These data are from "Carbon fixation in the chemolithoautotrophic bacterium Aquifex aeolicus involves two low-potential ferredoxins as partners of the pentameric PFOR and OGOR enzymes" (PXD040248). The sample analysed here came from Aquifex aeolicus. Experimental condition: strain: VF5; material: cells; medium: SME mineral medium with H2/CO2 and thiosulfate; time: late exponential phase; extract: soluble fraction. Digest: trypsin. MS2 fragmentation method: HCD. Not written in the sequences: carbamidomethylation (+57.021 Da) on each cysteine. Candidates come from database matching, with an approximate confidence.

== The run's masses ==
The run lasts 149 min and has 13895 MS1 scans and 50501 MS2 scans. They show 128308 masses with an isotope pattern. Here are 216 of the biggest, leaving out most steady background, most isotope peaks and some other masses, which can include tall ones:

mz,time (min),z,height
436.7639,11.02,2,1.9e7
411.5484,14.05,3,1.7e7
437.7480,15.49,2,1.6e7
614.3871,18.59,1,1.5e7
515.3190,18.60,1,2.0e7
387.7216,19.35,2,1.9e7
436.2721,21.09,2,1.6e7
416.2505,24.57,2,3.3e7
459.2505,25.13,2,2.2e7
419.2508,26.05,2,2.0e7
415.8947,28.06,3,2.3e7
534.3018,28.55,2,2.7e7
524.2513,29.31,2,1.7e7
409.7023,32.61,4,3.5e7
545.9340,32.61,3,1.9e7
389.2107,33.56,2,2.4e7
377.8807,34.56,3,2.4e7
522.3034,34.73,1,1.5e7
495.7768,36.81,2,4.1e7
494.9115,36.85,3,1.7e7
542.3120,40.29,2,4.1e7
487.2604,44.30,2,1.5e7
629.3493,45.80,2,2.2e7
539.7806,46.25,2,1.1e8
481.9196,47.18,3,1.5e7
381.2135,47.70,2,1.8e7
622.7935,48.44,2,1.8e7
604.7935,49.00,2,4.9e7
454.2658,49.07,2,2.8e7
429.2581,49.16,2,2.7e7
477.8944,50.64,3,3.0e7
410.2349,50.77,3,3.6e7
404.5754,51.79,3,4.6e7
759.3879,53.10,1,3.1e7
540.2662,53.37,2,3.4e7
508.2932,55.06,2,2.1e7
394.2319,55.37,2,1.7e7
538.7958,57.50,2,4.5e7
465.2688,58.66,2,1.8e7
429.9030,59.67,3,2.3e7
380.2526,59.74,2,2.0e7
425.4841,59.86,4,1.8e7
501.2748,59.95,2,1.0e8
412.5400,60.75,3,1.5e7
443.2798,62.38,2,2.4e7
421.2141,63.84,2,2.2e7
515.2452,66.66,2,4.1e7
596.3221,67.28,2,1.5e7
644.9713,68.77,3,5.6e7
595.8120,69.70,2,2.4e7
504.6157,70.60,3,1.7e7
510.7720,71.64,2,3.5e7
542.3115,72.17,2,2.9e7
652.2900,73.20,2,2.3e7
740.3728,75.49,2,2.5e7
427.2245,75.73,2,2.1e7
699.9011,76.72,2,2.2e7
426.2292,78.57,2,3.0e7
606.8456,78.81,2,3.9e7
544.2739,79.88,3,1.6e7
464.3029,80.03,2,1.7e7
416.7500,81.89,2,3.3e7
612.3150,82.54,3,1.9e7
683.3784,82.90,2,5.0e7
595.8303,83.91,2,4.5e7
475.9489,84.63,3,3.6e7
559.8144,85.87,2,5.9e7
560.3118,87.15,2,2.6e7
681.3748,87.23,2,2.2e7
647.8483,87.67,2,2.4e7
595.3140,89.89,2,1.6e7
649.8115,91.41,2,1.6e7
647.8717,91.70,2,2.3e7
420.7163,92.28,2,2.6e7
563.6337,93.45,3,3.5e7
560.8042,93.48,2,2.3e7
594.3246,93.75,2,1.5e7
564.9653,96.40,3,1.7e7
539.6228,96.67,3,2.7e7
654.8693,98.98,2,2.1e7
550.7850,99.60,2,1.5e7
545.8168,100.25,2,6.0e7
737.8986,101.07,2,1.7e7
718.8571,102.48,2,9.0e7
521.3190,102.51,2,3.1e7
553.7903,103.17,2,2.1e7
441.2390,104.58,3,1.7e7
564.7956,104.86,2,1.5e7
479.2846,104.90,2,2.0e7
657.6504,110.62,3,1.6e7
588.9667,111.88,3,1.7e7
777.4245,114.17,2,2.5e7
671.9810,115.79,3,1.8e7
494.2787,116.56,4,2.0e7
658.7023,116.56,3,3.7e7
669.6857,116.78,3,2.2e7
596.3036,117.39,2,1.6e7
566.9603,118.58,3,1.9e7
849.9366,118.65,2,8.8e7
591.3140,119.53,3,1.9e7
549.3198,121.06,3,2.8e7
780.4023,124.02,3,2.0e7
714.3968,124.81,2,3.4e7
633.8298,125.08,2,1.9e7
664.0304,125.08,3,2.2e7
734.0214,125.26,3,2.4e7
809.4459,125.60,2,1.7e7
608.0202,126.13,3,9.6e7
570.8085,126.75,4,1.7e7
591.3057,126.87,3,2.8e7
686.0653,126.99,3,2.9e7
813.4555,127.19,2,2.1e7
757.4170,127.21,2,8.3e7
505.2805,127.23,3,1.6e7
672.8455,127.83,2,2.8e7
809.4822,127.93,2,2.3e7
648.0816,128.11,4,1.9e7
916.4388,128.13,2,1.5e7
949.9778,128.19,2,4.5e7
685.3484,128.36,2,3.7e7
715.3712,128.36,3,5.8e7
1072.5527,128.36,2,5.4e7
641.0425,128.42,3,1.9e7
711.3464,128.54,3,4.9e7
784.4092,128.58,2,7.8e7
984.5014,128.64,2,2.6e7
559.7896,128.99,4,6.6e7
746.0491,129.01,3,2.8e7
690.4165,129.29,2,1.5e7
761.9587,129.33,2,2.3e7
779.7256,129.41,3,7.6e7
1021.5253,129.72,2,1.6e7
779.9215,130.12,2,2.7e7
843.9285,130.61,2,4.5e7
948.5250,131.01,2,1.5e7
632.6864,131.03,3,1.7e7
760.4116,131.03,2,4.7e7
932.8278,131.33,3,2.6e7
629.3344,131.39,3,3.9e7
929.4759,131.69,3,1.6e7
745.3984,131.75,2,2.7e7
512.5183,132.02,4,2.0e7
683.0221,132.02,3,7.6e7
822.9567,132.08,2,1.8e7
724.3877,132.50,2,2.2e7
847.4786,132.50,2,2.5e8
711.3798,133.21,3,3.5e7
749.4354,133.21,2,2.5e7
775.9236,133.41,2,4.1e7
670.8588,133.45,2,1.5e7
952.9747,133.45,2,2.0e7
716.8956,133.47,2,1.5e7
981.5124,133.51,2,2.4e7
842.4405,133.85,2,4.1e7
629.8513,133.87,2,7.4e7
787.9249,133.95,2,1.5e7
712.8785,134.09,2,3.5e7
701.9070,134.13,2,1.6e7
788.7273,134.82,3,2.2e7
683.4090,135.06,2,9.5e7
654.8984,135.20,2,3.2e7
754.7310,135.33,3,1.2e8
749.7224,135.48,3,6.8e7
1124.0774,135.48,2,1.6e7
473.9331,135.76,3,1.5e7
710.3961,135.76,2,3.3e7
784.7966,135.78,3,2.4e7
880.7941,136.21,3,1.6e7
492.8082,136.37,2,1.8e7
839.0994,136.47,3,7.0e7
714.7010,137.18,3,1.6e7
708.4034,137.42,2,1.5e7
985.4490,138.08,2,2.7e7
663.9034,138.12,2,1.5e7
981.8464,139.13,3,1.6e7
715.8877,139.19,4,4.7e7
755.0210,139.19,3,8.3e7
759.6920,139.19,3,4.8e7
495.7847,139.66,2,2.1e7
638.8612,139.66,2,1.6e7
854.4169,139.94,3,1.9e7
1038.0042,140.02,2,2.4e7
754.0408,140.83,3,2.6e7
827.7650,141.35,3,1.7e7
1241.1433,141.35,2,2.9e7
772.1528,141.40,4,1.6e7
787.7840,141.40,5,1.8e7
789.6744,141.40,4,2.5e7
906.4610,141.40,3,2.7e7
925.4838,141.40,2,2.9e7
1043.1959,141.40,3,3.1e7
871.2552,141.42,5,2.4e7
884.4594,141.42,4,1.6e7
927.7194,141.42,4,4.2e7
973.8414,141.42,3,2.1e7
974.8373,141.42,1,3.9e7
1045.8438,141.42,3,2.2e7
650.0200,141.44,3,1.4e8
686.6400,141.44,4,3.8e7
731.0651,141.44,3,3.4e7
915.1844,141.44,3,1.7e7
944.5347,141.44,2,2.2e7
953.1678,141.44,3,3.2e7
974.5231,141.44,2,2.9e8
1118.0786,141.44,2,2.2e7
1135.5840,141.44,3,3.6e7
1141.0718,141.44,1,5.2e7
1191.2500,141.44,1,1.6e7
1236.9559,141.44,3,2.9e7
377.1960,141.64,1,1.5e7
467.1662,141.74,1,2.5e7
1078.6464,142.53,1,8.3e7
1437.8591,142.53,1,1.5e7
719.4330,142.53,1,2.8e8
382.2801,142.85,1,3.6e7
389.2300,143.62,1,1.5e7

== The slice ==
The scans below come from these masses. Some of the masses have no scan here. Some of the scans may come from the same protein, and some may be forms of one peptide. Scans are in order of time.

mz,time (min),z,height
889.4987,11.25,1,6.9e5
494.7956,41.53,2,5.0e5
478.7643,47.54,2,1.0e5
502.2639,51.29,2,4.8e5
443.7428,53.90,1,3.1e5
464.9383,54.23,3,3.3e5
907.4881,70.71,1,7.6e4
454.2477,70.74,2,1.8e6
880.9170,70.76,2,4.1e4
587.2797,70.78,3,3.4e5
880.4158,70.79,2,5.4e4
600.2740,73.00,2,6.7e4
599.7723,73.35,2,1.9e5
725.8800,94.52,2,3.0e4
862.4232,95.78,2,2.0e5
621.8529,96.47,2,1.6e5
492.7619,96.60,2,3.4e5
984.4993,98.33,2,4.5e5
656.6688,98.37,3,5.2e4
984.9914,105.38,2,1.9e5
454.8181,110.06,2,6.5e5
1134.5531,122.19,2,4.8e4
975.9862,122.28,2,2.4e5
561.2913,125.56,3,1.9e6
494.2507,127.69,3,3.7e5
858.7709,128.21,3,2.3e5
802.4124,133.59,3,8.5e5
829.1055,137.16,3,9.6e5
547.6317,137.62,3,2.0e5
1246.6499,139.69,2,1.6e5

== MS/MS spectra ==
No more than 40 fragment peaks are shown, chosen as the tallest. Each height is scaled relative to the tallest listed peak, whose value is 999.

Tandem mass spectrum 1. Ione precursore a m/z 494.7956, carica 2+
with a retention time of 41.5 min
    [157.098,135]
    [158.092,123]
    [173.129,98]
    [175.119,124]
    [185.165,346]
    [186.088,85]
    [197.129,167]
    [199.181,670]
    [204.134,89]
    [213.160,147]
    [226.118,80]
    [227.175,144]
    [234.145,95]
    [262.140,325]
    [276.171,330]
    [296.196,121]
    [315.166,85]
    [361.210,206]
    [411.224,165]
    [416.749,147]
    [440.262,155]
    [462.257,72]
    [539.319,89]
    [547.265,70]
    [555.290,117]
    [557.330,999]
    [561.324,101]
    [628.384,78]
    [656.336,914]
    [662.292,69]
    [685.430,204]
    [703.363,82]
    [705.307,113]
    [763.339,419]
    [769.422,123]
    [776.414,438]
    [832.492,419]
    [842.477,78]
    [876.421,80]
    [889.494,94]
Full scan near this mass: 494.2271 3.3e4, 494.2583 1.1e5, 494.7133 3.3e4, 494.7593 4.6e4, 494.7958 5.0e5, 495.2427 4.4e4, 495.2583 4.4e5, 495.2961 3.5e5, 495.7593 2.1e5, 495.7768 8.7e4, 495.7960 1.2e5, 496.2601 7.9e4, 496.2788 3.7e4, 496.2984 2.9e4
Rank 1: GVFKPVVDK (high)
Source protein: Alcohol dehydrogenase (adh1, O67374)
What each peak is:
262.14 y2
361.21 y3
557.33 y5
685.43 y6
832.49 y7
416.75 y7(2+)
157.10 b2
628.38 b6
842.48 b8
539.32 y5-H2O
276.17 a3
296.20 internal PVV
411.22 internal PVVD

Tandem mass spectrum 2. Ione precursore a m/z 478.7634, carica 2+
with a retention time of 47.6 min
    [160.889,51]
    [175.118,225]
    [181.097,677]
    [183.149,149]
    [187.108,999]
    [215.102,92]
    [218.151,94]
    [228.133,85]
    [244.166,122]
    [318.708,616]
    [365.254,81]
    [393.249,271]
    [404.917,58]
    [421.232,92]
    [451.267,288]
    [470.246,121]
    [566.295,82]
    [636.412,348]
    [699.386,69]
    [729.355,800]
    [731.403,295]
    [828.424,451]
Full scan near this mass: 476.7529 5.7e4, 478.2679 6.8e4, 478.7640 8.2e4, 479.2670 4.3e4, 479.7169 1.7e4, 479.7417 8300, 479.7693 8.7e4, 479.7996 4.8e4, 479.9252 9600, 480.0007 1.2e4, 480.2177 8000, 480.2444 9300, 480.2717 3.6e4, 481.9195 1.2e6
Rank 1: KVYDYLR (high)
Source protein: NAD-dependent protein deacylase (cobB, O67919)
What each peak is:
175.12 y1
451.27 y3
566.30 y4
729.36 y5
828.42 y6
470.25 precursor-NH3(2+)

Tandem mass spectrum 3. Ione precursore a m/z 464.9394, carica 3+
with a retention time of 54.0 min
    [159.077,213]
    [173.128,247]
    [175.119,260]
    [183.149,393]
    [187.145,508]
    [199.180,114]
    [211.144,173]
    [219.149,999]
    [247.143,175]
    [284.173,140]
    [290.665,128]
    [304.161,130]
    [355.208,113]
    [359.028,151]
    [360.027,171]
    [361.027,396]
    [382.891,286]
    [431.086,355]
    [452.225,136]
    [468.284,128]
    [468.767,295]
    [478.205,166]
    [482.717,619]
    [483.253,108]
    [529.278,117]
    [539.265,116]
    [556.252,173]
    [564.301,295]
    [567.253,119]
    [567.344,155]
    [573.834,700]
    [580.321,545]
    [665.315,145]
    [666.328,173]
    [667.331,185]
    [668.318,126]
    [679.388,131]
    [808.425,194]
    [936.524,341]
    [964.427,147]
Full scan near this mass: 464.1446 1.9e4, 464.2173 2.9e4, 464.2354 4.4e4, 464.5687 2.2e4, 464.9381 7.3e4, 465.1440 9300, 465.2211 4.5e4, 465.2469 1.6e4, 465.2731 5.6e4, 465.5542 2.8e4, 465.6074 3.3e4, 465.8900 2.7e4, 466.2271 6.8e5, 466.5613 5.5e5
Rank 1: VFPLKEVPQAHK (high)
Source protein: Alcohol dehydrogenase (adh1, O67374)
What each peak is:
284.17 y2
355.21 y3
580.32 y5
290.67 y5(2+)
679.39 y6
808.43 y7
936.52 y8
468.77 y8(2+)
573.83 y10(2+)
382.89 y10(3+)
247.14 b2
219.15 a2
468.28 internal PLKE

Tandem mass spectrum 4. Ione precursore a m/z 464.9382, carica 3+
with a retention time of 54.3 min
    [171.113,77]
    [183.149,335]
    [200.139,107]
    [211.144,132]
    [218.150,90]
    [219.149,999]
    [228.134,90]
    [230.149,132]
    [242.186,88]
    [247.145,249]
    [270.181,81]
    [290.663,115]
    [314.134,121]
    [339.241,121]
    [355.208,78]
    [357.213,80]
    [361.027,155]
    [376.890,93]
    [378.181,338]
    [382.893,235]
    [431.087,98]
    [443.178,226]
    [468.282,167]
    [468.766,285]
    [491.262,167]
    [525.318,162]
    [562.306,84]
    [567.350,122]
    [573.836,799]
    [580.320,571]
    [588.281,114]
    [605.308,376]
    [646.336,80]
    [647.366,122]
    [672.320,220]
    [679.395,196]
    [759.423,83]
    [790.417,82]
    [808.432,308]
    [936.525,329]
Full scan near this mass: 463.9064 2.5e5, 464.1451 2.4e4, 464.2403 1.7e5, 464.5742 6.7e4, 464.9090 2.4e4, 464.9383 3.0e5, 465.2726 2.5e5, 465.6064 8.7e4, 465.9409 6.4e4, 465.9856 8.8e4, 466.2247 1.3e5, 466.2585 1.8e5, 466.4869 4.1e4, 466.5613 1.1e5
Same precursor as scan 3 and at about the same time. The peaks in common include that scan's y5, y5(2+), y6, y7, y8, y8(2+), y10(2+) and y10(3+).
Rank 1: VFPLKEVPQAHK (high)
Source protein: Alcohol dehydrogenase (adh1, O67374)
What each peak is:
355.21 y3
580.32 y5
290.66 y5(2+)
679.40 y6
808.43 y7
936.53 y8
468.77 y8(2+)
573.84 y10(2+)
382.89 y10(3+)
647.37 y11(2+)
247.15 b2
790.42 y7-H2O
219.15 a2
183.15 internal PL-CO
211.14 internal PL
242.19 internal LK
339.24 internal PLK
357.21 internal KEV
468.28 internal PLKE
567.35 internal PLKEV
Probable co-eluting peptide: TKPTDELNICAK, charge 3, m/z 463.91; its peaks: y2 218.15, b2 230.15, y3 378.18, y4 491.26, y5 605.31, b6 672.32

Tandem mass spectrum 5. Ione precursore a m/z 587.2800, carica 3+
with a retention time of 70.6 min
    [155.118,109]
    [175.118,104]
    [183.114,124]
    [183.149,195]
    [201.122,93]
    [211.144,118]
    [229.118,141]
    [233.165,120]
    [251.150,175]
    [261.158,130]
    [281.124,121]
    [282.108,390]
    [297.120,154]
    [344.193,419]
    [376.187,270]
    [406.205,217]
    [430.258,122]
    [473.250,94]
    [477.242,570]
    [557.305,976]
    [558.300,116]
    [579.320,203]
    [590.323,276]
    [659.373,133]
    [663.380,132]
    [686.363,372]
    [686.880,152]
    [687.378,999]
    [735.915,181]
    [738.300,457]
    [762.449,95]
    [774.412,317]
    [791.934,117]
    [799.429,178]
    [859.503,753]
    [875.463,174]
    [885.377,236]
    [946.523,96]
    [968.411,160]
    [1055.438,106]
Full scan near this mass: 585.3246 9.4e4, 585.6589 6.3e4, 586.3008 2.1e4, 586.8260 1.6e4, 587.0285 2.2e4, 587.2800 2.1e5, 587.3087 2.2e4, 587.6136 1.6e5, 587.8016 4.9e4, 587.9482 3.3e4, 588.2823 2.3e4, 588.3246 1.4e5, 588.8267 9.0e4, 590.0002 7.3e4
Rank 1: IHEENDFTSPLASGSR (high)
Source protein: Flavin prenyltransferase UbiX (ubiX, O66811)
What each peak is:
175.12 y1
406.21 y4
477.24 y5
590.32 y6
687.38 y7
344.19 y7(2+)
774.41 y8
875.46 y9
251.15 b2
738.30 b6
885.38 b7
968.41 b8-H2O
1055.44 b9-H2O
183.15 internal PL-CO
211.14 internal PL

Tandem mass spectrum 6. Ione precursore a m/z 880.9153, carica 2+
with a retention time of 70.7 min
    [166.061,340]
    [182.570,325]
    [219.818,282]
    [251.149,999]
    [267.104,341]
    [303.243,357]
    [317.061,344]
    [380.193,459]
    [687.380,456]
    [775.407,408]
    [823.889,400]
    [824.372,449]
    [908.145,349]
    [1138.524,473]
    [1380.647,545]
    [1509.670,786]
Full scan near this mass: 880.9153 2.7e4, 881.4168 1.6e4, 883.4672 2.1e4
Rank 1: IHEENDFTSPLASGSR picked at isotope +1 (fairly high)
Source protein: Flavin prenyltransferase UbiX (ubiX, O66811)
What each peak is:
687.38 y7
1380.65 y13
1509.67 y14
823.89 y15(2+)
251.15 b2
380.19 b3

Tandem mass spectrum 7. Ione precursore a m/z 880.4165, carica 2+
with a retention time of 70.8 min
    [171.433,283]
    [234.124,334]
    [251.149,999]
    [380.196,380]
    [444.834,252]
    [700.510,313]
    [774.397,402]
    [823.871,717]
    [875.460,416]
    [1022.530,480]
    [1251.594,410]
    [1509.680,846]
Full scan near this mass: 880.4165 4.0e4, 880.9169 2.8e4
The same neutral mass as scan 5, in a different charge state and at about the same time. The peaks in common include that scan's b2, y8 and y9.
Rank 1: IHEENDFTSPLASGSR (fairly high)
Source protein: Flavin prenyltransferase UbiX (ubiX, O66811)
What each peak is:
774.40 y8
875.46 y9
1022.53 y10
1251.59 y12
1509.68 y14
823.87 y15(2+)
251.15 b2
380.20 b3

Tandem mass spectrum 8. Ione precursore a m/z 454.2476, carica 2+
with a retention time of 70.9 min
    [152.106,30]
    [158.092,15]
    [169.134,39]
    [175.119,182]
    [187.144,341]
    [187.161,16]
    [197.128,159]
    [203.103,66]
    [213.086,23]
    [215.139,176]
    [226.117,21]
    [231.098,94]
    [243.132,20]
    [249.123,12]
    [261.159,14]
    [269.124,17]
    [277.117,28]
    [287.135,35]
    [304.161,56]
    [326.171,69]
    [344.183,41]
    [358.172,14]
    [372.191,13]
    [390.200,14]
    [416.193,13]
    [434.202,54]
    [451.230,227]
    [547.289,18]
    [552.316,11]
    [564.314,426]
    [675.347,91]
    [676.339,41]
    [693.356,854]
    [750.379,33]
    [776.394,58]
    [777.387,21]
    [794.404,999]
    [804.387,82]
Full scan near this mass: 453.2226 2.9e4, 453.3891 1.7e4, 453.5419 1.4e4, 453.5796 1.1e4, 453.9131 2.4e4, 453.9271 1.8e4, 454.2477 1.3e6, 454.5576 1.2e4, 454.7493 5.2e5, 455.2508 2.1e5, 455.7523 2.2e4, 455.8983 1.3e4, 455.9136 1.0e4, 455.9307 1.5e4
Rank 1: ITELFER (high)
Source protein: Alcohol dehydrogenase (adh1, O67374)
What each peak is:
175.12 y1
304.16 y2
451.23 y3
564.31 y4
693.36 y5
794.40 y6
215.14 b2
344.18 b3
158.09 y1-NH3
287.14 y2-NH3
434.20 y3-NH3
547.29 y4-NH3
675.35 y5-H2O
776.39 y6-H2O
197.13 b2-H2O
326.17 b3-H2O
187.14 a2
203.10 internal TE-CO
213.09 internal TE-H2O
231.10 internal TE
243.13 internal EL
249.12 internal FE-CO
261.16 internal LF
277.12 internal FE
372.19 internal ELF-H2O
390.20 internal ELF

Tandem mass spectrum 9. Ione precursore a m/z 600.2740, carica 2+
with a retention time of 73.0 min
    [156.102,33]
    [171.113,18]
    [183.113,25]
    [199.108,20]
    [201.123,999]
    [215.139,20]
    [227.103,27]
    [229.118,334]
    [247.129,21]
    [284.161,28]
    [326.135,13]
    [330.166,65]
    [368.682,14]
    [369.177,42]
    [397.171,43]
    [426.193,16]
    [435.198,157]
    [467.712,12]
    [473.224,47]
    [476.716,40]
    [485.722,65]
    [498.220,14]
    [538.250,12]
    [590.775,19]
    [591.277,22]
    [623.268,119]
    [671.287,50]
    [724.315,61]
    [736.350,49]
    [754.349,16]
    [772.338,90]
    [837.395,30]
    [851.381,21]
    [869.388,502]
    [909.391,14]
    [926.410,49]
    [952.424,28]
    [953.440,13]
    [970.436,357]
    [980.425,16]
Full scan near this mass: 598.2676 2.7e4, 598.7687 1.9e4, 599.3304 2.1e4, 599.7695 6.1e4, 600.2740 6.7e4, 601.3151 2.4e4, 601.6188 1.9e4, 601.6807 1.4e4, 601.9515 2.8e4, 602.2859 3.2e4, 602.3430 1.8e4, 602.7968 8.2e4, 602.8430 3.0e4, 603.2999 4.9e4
Rank 1: no confident match

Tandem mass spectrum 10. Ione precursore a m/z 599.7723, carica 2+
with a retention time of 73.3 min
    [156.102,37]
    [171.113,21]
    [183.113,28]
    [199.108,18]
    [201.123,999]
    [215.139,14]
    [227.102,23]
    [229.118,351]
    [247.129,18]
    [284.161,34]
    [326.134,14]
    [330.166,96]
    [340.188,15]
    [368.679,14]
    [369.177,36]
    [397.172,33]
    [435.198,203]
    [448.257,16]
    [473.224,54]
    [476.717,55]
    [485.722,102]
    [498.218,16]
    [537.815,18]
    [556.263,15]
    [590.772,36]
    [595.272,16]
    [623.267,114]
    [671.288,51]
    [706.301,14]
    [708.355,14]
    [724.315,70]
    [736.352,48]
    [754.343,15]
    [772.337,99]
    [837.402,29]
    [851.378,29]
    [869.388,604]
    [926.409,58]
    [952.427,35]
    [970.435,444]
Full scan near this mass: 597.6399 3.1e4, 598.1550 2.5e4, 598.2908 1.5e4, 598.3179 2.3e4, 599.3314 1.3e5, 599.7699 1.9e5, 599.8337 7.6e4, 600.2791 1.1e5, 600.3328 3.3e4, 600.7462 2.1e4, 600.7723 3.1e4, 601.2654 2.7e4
Rank 1: unknown

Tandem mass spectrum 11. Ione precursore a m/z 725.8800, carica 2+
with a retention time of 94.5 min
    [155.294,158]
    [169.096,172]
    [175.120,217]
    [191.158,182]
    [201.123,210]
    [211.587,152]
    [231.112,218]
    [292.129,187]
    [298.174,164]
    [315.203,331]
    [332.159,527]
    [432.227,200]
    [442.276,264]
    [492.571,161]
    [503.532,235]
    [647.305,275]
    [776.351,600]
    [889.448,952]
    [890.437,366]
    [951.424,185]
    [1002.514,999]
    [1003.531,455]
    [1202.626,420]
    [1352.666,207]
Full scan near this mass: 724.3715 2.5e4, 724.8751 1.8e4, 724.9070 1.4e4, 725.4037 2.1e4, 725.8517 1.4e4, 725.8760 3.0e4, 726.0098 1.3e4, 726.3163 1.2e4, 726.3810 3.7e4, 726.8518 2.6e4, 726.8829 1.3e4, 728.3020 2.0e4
Rank 1: FTTVLLENTAGER (high)
Source protein: Probable endonuclease 4 (nfo, O67551)
What each peak is:
175.12 y1
432.23 y4
647.31 y6
776.35 y7
889.45 y8
1002.51 y9
1202.63 y11
231.11 b2-H2O
332.16 b3-H2O
201.12 internal TV

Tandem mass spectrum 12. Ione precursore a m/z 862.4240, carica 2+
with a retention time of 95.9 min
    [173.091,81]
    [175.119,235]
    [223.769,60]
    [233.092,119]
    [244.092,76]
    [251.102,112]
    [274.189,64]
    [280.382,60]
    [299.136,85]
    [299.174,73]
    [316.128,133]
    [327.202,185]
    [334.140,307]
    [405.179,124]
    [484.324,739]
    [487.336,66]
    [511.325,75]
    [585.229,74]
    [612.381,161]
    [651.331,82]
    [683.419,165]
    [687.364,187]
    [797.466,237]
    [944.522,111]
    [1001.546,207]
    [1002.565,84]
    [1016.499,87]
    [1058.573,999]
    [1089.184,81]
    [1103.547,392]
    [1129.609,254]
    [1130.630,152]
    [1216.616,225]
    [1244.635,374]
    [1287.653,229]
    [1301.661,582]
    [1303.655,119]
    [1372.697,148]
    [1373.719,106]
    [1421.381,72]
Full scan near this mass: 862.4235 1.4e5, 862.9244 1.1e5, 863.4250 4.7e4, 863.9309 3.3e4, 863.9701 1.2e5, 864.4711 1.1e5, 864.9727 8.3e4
Rank 1: none found

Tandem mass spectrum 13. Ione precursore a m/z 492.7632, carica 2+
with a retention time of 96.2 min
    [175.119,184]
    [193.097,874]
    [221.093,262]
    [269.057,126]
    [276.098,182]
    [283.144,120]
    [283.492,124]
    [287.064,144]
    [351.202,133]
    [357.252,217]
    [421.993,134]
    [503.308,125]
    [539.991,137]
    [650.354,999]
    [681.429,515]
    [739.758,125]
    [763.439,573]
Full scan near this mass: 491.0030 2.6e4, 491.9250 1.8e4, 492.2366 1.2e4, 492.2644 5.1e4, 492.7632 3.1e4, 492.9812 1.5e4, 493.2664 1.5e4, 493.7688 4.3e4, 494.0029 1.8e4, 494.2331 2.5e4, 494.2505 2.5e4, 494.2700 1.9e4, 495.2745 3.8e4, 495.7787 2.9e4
Rank 1: GYIGLEGFK picked at isotope +1 (low)
Source protein: Probable endonuclease 4 (nfo, O67551), if the peptide is right
What each peak is:
351.20 y3
650.35 y6
763.44 y7
221.09 b2
193.10 a2

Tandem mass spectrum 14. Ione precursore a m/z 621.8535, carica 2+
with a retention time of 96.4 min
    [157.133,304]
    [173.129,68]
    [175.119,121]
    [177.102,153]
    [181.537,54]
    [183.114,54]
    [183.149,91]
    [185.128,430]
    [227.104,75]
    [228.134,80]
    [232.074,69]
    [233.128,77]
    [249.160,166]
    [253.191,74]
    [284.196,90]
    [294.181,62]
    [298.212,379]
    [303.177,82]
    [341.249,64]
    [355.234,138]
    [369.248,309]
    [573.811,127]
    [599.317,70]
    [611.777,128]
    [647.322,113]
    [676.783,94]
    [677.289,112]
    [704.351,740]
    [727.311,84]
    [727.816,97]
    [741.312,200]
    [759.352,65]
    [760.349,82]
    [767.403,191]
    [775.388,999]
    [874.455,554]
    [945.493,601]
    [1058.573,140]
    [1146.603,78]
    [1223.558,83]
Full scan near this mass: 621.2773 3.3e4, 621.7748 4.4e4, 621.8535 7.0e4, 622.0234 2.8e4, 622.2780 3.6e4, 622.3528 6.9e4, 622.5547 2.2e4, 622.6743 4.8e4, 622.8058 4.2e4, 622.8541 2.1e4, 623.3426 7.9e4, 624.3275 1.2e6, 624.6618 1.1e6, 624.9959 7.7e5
Rank 1: ALIAVAGCLAQR (high)
Source protein: tRNA-2-methylthio-N(6)-dimethylallyladenosine synthase (miaB, O66638)
What each peak is:
175.12 y1
303.18 y2
704.35 y6
775.39 y7
874.46 y8
945.49 y9
1058.57 y10
185.13 b2
298.21 b3
369.25 b4
157.13 a2
228.13 internal VAG
284.20 internal IAV
355.23 internal IAVA

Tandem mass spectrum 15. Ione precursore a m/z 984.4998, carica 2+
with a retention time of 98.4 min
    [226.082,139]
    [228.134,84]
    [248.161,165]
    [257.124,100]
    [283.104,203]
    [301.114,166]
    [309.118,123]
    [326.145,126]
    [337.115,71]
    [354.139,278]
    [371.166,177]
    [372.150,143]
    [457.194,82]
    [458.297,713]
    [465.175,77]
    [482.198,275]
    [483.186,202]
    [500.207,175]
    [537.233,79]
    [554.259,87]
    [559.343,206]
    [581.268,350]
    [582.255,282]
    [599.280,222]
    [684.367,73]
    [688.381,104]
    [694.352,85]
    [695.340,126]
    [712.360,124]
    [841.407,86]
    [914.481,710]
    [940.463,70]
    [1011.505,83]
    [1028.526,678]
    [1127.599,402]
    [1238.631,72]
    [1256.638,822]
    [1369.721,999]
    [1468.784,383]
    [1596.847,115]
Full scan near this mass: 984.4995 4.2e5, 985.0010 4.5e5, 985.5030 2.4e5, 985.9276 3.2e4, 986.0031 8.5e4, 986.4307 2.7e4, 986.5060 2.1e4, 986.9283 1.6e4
Rank 1: ENGAQVIEVNPEETPITK (high)
Source protein: NAD-dependent protein deacylase (cobB, O67919)
What each peak is:
248.16 y2
458.30 y4
559.34 y5
688.38 y6
914.48 y8
1028.53 y9
1127.60 y10
1256.64 y11
1369.72 y12
1468.78 y13
1596.85 y14
301.11 b3
372.15 b4
500.21 b5
599.28 b6
712.36 b7
841.41 b8
940.46 b9
1011.51 y9-NH3
1238.63 y11-H2O
226.08 b2-H2O
283.10 b3-H2O
354.14 b4-H2O
482.20 b5-H2O
483.19 b5-NH3
581.27 b6-H2O
582.26 b6-NH3
694.35 b7-H2O
695.34 b7-NH3
684.37 a7
228.13 internal QV
257.12 internal GAQ
371.17 internal NGAQ
457.19 internal PEET

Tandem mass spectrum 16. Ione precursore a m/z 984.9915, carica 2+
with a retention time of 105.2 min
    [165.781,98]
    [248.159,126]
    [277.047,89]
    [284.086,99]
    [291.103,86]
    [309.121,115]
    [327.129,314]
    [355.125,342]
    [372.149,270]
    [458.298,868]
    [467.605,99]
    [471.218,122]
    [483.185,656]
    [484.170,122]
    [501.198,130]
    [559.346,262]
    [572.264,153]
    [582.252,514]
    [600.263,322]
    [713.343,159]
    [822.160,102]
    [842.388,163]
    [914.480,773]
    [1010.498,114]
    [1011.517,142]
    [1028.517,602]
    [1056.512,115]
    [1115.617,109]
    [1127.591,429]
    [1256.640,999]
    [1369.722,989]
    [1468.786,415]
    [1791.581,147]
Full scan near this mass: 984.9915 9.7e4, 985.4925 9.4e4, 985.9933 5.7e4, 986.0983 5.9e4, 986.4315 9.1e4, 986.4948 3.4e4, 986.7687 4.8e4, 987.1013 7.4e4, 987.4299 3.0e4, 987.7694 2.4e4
Relative to scan 15, the neutral mass is about 0.98 Da heavier. Recurring here: scan 15's y4, y5, y8, y9, y10, y11, y12 and y13. Shifted by that mass: scan 15's b5 to 501.20, b6 to 600.26, b7 to 713.34, b8 to 842.39.
Rank 1: EN[Deamidated]GAQVIEVNPEETPITK (high)
Source protein: NAD-dependent protein deacylase (cobB, O67919)
What each peak is:
248.16 y2
458.30 y4
559.35 y5
914.48 y8
1028.52 y9
1127.59 y10
1256.64 y11
1369.72 y12
1468.79 y13
501.20 b5
600.26 b6
713.34 b7
842.39 b8
284.09 b3-H2O
355.13 b4-H2O
483.19 b5-H2O
484.17 b5-NH3
582.25 b6-H2O
572.26 a6
372.15 internal N[Deamidated]GAQ

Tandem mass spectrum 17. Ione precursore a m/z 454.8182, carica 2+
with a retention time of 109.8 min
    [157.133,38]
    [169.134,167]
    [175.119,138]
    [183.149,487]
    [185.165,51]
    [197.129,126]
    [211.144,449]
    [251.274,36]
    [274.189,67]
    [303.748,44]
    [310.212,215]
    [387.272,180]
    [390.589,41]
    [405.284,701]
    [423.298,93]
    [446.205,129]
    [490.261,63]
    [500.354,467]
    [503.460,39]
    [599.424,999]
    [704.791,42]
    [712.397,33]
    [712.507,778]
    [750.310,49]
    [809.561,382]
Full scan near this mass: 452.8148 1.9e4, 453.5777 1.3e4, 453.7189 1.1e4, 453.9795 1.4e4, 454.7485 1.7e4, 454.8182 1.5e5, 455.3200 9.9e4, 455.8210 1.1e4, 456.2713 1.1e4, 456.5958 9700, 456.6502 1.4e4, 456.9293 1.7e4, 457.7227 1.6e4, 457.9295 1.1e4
Rank 1: VPLVLLVR (high)
Source protein: Flavin prenyltransferase UbiX (ubiX, O66811)
What each peak is:
175.12 y1
274.19 y2
387.27 y3
500.35 y4
599.42 y5
712.51 y6
809.56 y7
405.28 y7(2+)
197.13 b2
310.21 b3
169.13 a2
183.15 internal PL-CO
211.14 internal PL
423.30 internal PLVL

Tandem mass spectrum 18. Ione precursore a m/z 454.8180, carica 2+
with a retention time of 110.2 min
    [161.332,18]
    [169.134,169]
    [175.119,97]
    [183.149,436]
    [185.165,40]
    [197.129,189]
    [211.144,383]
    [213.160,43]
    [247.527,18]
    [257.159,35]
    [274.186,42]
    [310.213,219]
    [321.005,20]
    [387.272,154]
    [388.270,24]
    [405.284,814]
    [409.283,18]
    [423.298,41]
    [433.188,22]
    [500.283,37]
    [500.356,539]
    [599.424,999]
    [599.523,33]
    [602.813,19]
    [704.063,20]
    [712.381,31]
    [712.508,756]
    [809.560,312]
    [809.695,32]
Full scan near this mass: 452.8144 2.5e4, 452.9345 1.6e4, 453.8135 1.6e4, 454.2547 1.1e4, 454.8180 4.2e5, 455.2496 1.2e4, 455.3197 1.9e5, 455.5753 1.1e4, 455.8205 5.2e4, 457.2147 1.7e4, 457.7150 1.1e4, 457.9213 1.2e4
Same precursor as scan 17 and at about the same time. Recurring here: that scan's y1, y2, y3, y4, y5, y6, y7 and y7(2+).
Rank 1: VPLVLLVR (high)
Source protein: Flavin prenyltransferase UbiX (ubiX, O66811)
What each peak is:
175.12 y1
274.19 y2
387.27 y3
500.36 y4
599.42 y5
712.51 y6
809.56 y7
405.28 y7(2+)
197.13 b2
310.21 b3
409.28 b4
257.16 y2-NH3
169.13 a2
183.15 internal PL-CO
185.17 internal LV-CO
211.14 internal PL
213.16 internal LV
423.30 internal PLVL

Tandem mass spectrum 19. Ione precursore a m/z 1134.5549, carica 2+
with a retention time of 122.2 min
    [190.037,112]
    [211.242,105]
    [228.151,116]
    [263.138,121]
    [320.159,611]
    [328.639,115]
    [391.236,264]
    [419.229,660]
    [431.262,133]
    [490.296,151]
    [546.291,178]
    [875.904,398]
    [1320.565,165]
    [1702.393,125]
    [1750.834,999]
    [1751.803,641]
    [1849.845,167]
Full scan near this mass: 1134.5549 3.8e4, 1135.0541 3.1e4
Rank 1: GVYVVPCSTNTLSCIAN[Deamidated]GINK (fairly high)
Source protein: Flavin prenyltransferase UbiX (ubiX, O66811)
What each peak is:
431.26 y4
546.29 y5
1750.83 y16
875.90 y16(2+)
1849.85 y17
320.16 b3
419.23 b4
391.24 a4
263.14 internal VY

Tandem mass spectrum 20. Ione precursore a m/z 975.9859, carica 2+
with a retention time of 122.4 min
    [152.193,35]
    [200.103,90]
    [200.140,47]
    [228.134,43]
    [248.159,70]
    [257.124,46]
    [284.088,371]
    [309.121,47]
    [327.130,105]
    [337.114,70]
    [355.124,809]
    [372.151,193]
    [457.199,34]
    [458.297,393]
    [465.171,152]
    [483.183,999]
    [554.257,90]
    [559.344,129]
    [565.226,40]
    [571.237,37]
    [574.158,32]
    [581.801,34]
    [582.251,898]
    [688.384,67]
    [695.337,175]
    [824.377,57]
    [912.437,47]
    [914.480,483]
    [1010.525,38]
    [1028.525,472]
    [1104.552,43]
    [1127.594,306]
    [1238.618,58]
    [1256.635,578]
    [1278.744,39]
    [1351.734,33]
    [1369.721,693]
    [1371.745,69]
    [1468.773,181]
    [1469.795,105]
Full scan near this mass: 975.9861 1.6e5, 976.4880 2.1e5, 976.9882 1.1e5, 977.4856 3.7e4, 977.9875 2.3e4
Relative to scan 15, the neutral mass is about 17.03 Da lighter. Recurring here: that scan's y4, y5, y6, y8, y9, y10, y11 and y12. Moved by the same mass: scan 15's b3 to 284.09, b4 to 355.12, b5 to 483.18, b6 to 582.25, b7 to 695.34.
Rank 1: EN[Ammonia-loss]GAQVIEVNPEETPITK (medium)
Source protein: NAD-dependent protein deacylase (cobB, O67919), if the peptide is right
What each peak is:
248.16 y2
458.30 y4
559.34 y5
688.38 y6
914.48 y8
1028.53 y9
1127.59 y10
1256.64 y11
1369.72 y12
284.09 b3
355.12 b4
483.18 b5
582.25 b6
695.34 b7
824.38 b8
1238.62 y11-H2O
337.11 b4-H2O
465.17 b5-H2O
565.23 b6-NH3
327.13 a4
554.26 a6
200.10 internal AQ
200.14 internal QV-CO
228.13 internal QV
257.12 internal GAQ

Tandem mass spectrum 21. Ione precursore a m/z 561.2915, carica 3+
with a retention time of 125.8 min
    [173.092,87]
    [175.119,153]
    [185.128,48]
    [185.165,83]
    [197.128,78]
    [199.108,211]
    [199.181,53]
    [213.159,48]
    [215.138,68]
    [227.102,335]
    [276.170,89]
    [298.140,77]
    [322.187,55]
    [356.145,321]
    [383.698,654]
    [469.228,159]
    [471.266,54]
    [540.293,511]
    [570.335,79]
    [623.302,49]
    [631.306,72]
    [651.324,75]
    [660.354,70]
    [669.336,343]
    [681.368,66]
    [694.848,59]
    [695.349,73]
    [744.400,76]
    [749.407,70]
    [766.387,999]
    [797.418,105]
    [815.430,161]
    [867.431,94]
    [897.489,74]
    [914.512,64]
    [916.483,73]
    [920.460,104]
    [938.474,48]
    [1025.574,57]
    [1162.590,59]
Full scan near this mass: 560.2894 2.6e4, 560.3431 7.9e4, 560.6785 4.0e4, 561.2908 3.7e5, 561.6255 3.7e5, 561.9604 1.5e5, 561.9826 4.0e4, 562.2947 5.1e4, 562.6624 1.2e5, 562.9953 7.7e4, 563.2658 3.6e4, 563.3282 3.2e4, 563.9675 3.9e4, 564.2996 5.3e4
Rank 1: FKPEELATPEAFFR (high)
Source protein: NAD-dependent protein deacylase (cobB, O67919)
What each peak is:
175.12 y1
322.19 y2
540.29 y4
669.34 y5
766.39 y6
383.70 y6(2+)
867.43 y7
938.47 y8
276.17 b2
631.31 b5
744.40 b6
815.43 b7
916.48 b8
651.32 y5-H2O
920.46 y8-H2O
1162.59 y10-H2O
694.85 y12-H2O(2+)
797.42 b7-H2O
173.09 internal AT
185.13 internal LA
199.11 internal TP
227.10 internal PE
298.14 internal PEA
356.15 internal PEE
469.23 internal PEEL
695.35 y12-H2O(2+)+i

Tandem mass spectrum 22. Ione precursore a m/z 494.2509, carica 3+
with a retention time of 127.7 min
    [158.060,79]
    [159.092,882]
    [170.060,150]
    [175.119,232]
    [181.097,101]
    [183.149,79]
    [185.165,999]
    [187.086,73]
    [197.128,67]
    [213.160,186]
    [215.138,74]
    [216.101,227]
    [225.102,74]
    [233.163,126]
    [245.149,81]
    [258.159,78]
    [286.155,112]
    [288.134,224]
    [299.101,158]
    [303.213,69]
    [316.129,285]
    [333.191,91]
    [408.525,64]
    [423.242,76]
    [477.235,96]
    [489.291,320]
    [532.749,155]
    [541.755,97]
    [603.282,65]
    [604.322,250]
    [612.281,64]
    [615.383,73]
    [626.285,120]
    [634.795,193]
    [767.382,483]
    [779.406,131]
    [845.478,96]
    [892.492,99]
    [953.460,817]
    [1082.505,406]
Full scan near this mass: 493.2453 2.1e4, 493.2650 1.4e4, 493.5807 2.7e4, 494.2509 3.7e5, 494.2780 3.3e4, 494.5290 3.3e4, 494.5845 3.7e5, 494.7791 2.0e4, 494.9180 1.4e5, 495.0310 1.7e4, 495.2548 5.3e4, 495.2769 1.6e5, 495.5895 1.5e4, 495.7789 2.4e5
Rank 1: LVWEWYDWKR (high)
Source protein: NAD-dependent protein deacylase (cobB, O67919)
What each peak is:
175.12 y1
303.21 y2
489.29 y3
245.15 y3(2+)
604.32 y4
767.38 y5
953.46 y6
477.24 y6(2+)
1082.51 y7
541.76 y7(2+)
634.80 y8(2+)
213.16 b2
532.75 y7-H2O(2+)
626.29 y8-NH3(2+)
185.17 a2
258.16 internal VW-CO
286.16 internal VW
288.13 internal WE-CO
316.13 internal WE
159.09 Imm-W

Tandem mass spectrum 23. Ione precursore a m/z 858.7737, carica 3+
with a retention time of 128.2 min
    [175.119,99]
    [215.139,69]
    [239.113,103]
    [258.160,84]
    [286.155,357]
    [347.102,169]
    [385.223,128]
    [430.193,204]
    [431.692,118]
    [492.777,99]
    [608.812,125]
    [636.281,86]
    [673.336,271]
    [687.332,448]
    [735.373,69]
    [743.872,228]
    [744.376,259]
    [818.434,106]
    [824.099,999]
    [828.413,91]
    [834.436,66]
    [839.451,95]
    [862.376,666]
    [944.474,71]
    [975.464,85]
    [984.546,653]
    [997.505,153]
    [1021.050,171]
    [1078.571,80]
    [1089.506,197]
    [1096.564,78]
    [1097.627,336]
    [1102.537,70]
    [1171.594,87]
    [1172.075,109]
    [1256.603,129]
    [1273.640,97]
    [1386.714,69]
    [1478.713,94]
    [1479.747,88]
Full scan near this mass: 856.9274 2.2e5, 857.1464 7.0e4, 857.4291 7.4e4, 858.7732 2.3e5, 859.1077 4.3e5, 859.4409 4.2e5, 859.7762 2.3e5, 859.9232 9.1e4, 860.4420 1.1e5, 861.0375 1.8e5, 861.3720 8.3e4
Rank 1: VWVYPLKEEELVNLPEGESSEK (fairly high)
Source protein: AAA+ ATPase domain-containing protein (aq_291, O66642)
What each peak is:
636.28 y6
862.38 y8
431.69 y8(2+)
975.46 y9
1089.51 y10
286.16 b2
385.22 b3
1273.64 b10
1386.71 b11
1256.60 b10-NH3
258.16 a2
Probable co-eluting peptide: GCEICVYVCSDLLK, charge 2, m/z 858.39; its peaks: b3 347.10, y6 735.37, y7 834.44, y8 997.51, y9 1096.56

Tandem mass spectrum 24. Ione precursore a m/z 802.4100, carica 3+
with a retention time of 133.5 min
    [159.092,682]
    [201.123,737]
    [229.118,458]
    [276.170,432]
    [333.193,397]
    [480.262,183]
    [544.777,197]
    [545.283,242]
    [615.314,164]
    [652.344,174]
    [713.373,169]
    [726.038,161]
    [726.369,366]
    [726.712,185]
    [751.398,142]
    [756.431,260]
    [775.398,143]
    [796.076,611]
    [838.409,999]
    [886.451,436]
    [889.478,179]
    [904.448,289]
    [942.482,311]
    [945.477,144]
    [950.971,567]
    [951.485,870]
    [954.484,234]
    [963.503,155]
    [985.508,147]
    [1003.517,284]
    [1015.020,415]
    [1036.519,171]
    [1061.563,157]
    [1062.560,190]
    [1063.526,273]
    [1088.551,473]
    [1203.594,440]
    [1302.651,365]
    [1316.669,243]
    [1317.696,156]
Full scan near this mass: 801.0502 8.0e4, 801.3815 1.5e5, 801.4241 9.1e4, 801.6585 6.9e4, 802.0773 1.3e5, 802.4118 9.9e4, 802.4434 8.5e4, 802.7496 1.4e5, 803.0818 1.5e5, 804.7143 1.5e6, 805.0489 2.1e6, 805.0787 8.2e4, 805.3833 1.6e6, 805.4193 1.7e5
Rank 1: EVFKEGVDVVVDHIGEATFWK picked at isotope +1 (high)
Source protein: Alcohol dehydrogenase (adh1, O67374)
What each peak is:
333.19 y2
480.26 y3
652.34 y5
838.41 y7
951.49 y8
1088.55 y9
544.78 y9(2+)
1203.59 y10
1302.65 y11
886.45 y16(2+)
950.97 y17(2+)
1015.02 y18(2+)
726.04 y19(3+)
229.12 b2
904.45 b8
1003.52 b9
1316.67 b12
1036.52 b19(2+)
615.31 b5-H2O
985.51 b9-H2O
775.40 b14-NH3(2+)
954.48 b18-NH3(2+)
201.12 a2
796.08 precursor-H2O(3+)
276.17 internal FK
159.09 Imm-W
545.28 y9(2+)+i
726.37 y19(3+)+i

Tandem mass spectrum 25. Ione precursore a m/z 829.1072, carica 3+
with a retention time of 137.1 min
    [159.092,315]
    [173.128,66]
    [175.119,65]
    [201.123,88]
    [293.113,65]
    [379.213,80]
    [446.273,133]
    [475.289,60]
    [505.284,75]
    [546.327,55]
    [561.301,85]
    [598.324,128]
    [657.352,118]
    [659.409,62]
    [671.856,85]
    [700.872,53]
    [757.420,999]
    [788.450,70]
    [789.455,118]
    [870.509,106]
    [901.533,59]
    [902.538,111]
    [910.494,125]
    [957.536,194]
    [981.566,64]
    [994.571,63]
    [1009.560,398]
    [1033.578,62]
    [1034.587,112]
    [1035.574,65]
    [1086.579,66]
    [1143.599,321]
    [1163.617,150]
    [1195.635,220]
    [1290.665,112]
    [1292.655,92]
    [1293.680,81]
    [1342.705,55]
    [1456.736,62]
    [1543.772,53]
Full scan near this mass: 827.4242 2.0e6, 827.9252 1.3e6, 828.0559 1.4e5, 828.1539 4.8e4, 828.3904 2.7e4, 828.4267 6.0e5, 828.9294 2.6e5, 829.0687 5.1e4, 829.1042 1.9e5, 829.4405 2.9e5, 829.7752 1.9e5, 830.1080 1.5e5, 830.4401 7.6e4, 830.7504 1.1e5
Rank 1: CGGLLRPGVVWFGESLPVDALSR (high)
Source protein: NAD-dependent protein deacylase (cobB, O67919)
What each peak is:
175.12 y1
446.27 y4
561.30 y5
757.42 y7
379.21 y7(2+)
870.51 y8
957.54 y9
1086.58 y10
1143.60 y11
1290.67 y12
657.35 b6
910.49 b9
1009.56 b10
505.28 b10(2+)
1195.64 b11
598.32 b11(2+)
1342.71 b12
671.86 b12(2+)
981.57 a10
173.13 internal SL-CO
201.12 internal SL
159.09 Imm-W

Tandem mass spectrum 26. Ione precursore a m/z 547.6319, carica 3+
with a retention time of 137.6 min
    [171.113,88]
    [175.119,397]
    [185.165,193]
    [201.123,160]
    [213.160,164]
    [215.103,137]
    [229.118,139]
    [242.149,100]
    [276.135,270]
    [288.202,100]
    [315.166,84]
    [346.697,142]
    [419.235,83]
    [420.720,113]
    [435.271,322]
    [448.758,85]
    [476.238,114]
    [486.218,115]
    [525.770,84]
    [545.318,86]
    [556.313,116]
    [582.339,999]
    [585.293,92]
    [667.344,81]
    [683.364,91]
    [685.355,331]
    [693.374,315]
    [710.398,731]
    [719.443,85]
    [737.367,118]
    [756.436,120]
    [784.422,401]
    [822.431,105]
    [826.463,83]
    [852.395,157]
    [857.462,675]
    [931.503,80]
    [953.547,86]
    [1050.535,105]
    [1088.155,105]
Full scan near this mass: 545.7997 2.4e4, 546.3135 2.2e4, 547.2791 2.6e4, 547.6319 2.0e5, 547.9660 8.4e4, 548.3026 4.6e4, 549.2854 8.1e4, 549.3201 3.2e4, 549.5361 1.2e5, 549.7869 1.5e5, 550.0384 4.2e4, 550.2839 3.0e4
Rank 1: AKDIGAEVFQFFLR (high)
Source protein: Probable endonuclease 4 (nfo, O67551)
What each peak is:
175.12 y1
288.20 y2
435.27 y3
582.34 y4
710.40 y5
857.46 y6
315.17 b3
556.31 b6
685.36 b7
784.42 b8
931.50 b9
693.37 y5-NH3
420.72 y6-NH3(2+)
667.34 b7-H2O
171.11 internal IG
201.12 internal DI-CO
229.12 internal DI
242.15 internal IGA
276.14 internal FQ

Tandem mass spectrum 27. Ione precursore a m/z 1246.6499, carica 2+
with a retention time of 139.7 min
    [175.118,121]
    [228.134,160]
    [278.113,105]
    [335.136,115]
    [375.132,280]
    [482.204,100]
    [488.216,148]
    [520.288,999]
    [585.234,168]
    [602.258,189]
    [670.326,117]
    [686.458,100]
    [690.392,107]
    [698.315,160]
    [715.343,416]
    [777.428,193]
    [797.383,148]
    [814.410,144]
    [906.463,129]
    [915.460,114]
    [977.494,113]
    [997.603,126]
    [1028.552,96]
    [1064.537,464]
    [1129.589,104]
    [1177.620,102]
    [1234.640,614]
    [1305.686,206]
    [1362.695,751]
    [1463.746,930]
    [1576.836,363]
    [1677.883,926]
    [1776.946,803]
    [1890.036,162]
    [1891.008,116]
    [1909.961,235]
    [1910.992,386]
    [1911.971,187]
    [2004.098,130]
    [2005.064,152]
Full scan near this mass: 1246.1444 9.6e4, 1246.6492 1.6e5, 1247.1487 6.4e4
Rank 1: MENLNIVTLTGAGISAESGIPTFR picked at isotope +1 (high)
Source protein: NAD-dependent protein deacylase (cobB, O67919)
What each peak is:
175.12 y1
520.29 y4
690.39 y6
777.43 y7
906.46 y8
977.49 y9
1064.54 y10
1177.62 y11
1234.64 y12
1305.69 y13
1362.70 y14
1463.75 y15
1576.84 y16
1677.88 y17
1776.95 y18
1890.04 y19
375.13 b3
488.22 b4
602.26 b5
715.34 b6
814.41 b7
915.46 b8
1028.55 b9
1129.59 b10
585.23 b5-NH3
698.32 b6-NH3
797.38 b7-NH3
228.13 internal NL

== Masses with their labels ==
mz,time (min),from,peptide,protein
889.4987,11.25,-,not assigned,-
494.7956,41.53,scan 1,GVFKPVVDK,adh1
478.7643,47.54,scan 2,KVYDYLR,cobB
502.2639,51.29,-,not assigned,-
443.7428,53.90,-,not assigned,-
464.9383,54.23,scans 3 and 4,VFPLKEVPQAHK,adh1
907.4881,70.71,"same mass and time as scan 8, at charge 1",ITELFER,adh1
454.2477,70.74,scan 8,ITELFER,adh1
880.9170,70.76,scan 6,IHEENDFTSPLASGSR picked at isotope +1,ubiX
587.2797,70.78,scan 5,IHEENDFTSPLASGSR,ubiX
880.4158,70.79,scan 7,IHEENDFTSPLASGSR,ubiX
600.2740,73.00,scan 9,not assigned,-
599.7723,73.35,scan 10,not assigned,-
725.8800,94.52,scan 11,FTTVLLENTAGER,nfo
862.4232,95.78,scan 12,not assigned,-
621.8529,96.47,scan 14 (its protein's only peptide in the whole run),ALIAVAGCLAQR,miaB (rests on one peptide)
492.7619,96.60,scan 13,GYIGLEGFK picked at isotope +1 (uncertain),"nfo, if the peptide is right"
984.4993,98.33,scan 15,ENGAQVIEVNPEETPITK,cobB
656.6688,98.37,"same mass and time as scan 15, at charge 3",ENGAQVIEVNPEETPITK,cobB
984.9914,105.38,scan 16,EN[Deamidated]GAQVIEVNPEETPITK,cobB
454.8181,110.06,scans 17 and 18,VPLVLLVR,ubiX
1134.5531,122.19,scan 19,GVYVVPCSTNTLSCIAN[Deamidated]GINK,ubiX
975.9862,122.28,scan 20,EN[Ammonia-loss]GAQVIEVNPEETPITK (uncertain),"cobB, if the peptide is right"
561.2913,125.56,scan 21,FKPEELATPEAFFR,cobB
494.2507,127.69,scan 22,LVWEWYDWKR,cobB
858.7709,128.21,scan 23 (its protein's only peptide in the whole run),VWVYPLKEEELVNLPEGESSEK,AAA+ ATPase domain-containing protein (O66642) (rests on one peptide)
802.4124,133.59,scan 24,EVFKEGVDVVVDHIGEATFWK picked at isotope +1,adh1
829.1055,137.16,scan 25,CGGLLRPGVVWFGESLPVDALSR,cobB
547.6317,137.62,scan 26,AKDIGAEVFQFFLR,nfo
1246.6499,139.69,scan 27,MENLNIVTLTGAGISAESGIPTFR picked at isotope +1,cobB

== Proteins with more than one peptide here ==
- Scans 1, 3, 4, 8 and 24: 4 peptides of Alcohol dehydrogenase (adh1, O67374). These scans cover residues 230-250 and 300-327 of its 343 residues.
- Scans 2, 15, 16, 21, 22, 25 and 27: 6 peptides of NAD-dependent protein deacylase (cobB, O67919). These scans cover residues 1-24, 33-46, 50-59, 139-161, 193-210 and 226-232 of its 239 residues. Scan 20 may belong here too.
- Scans 5, 6, 7, 17, 18 and 19: 3 peptides of Flavin prenyltransferase UbiX (ubiX, O66811). These scans cover residues 63-78, 84-104 and 119-126 of its 189 residues.
- Scans 11 and 26: 2 peptides of Probable endonuclease 4 (nfo, O67551). These scans cover residues 21-34 and 137-149 of its 282 residues. Scan 13 may belong here too.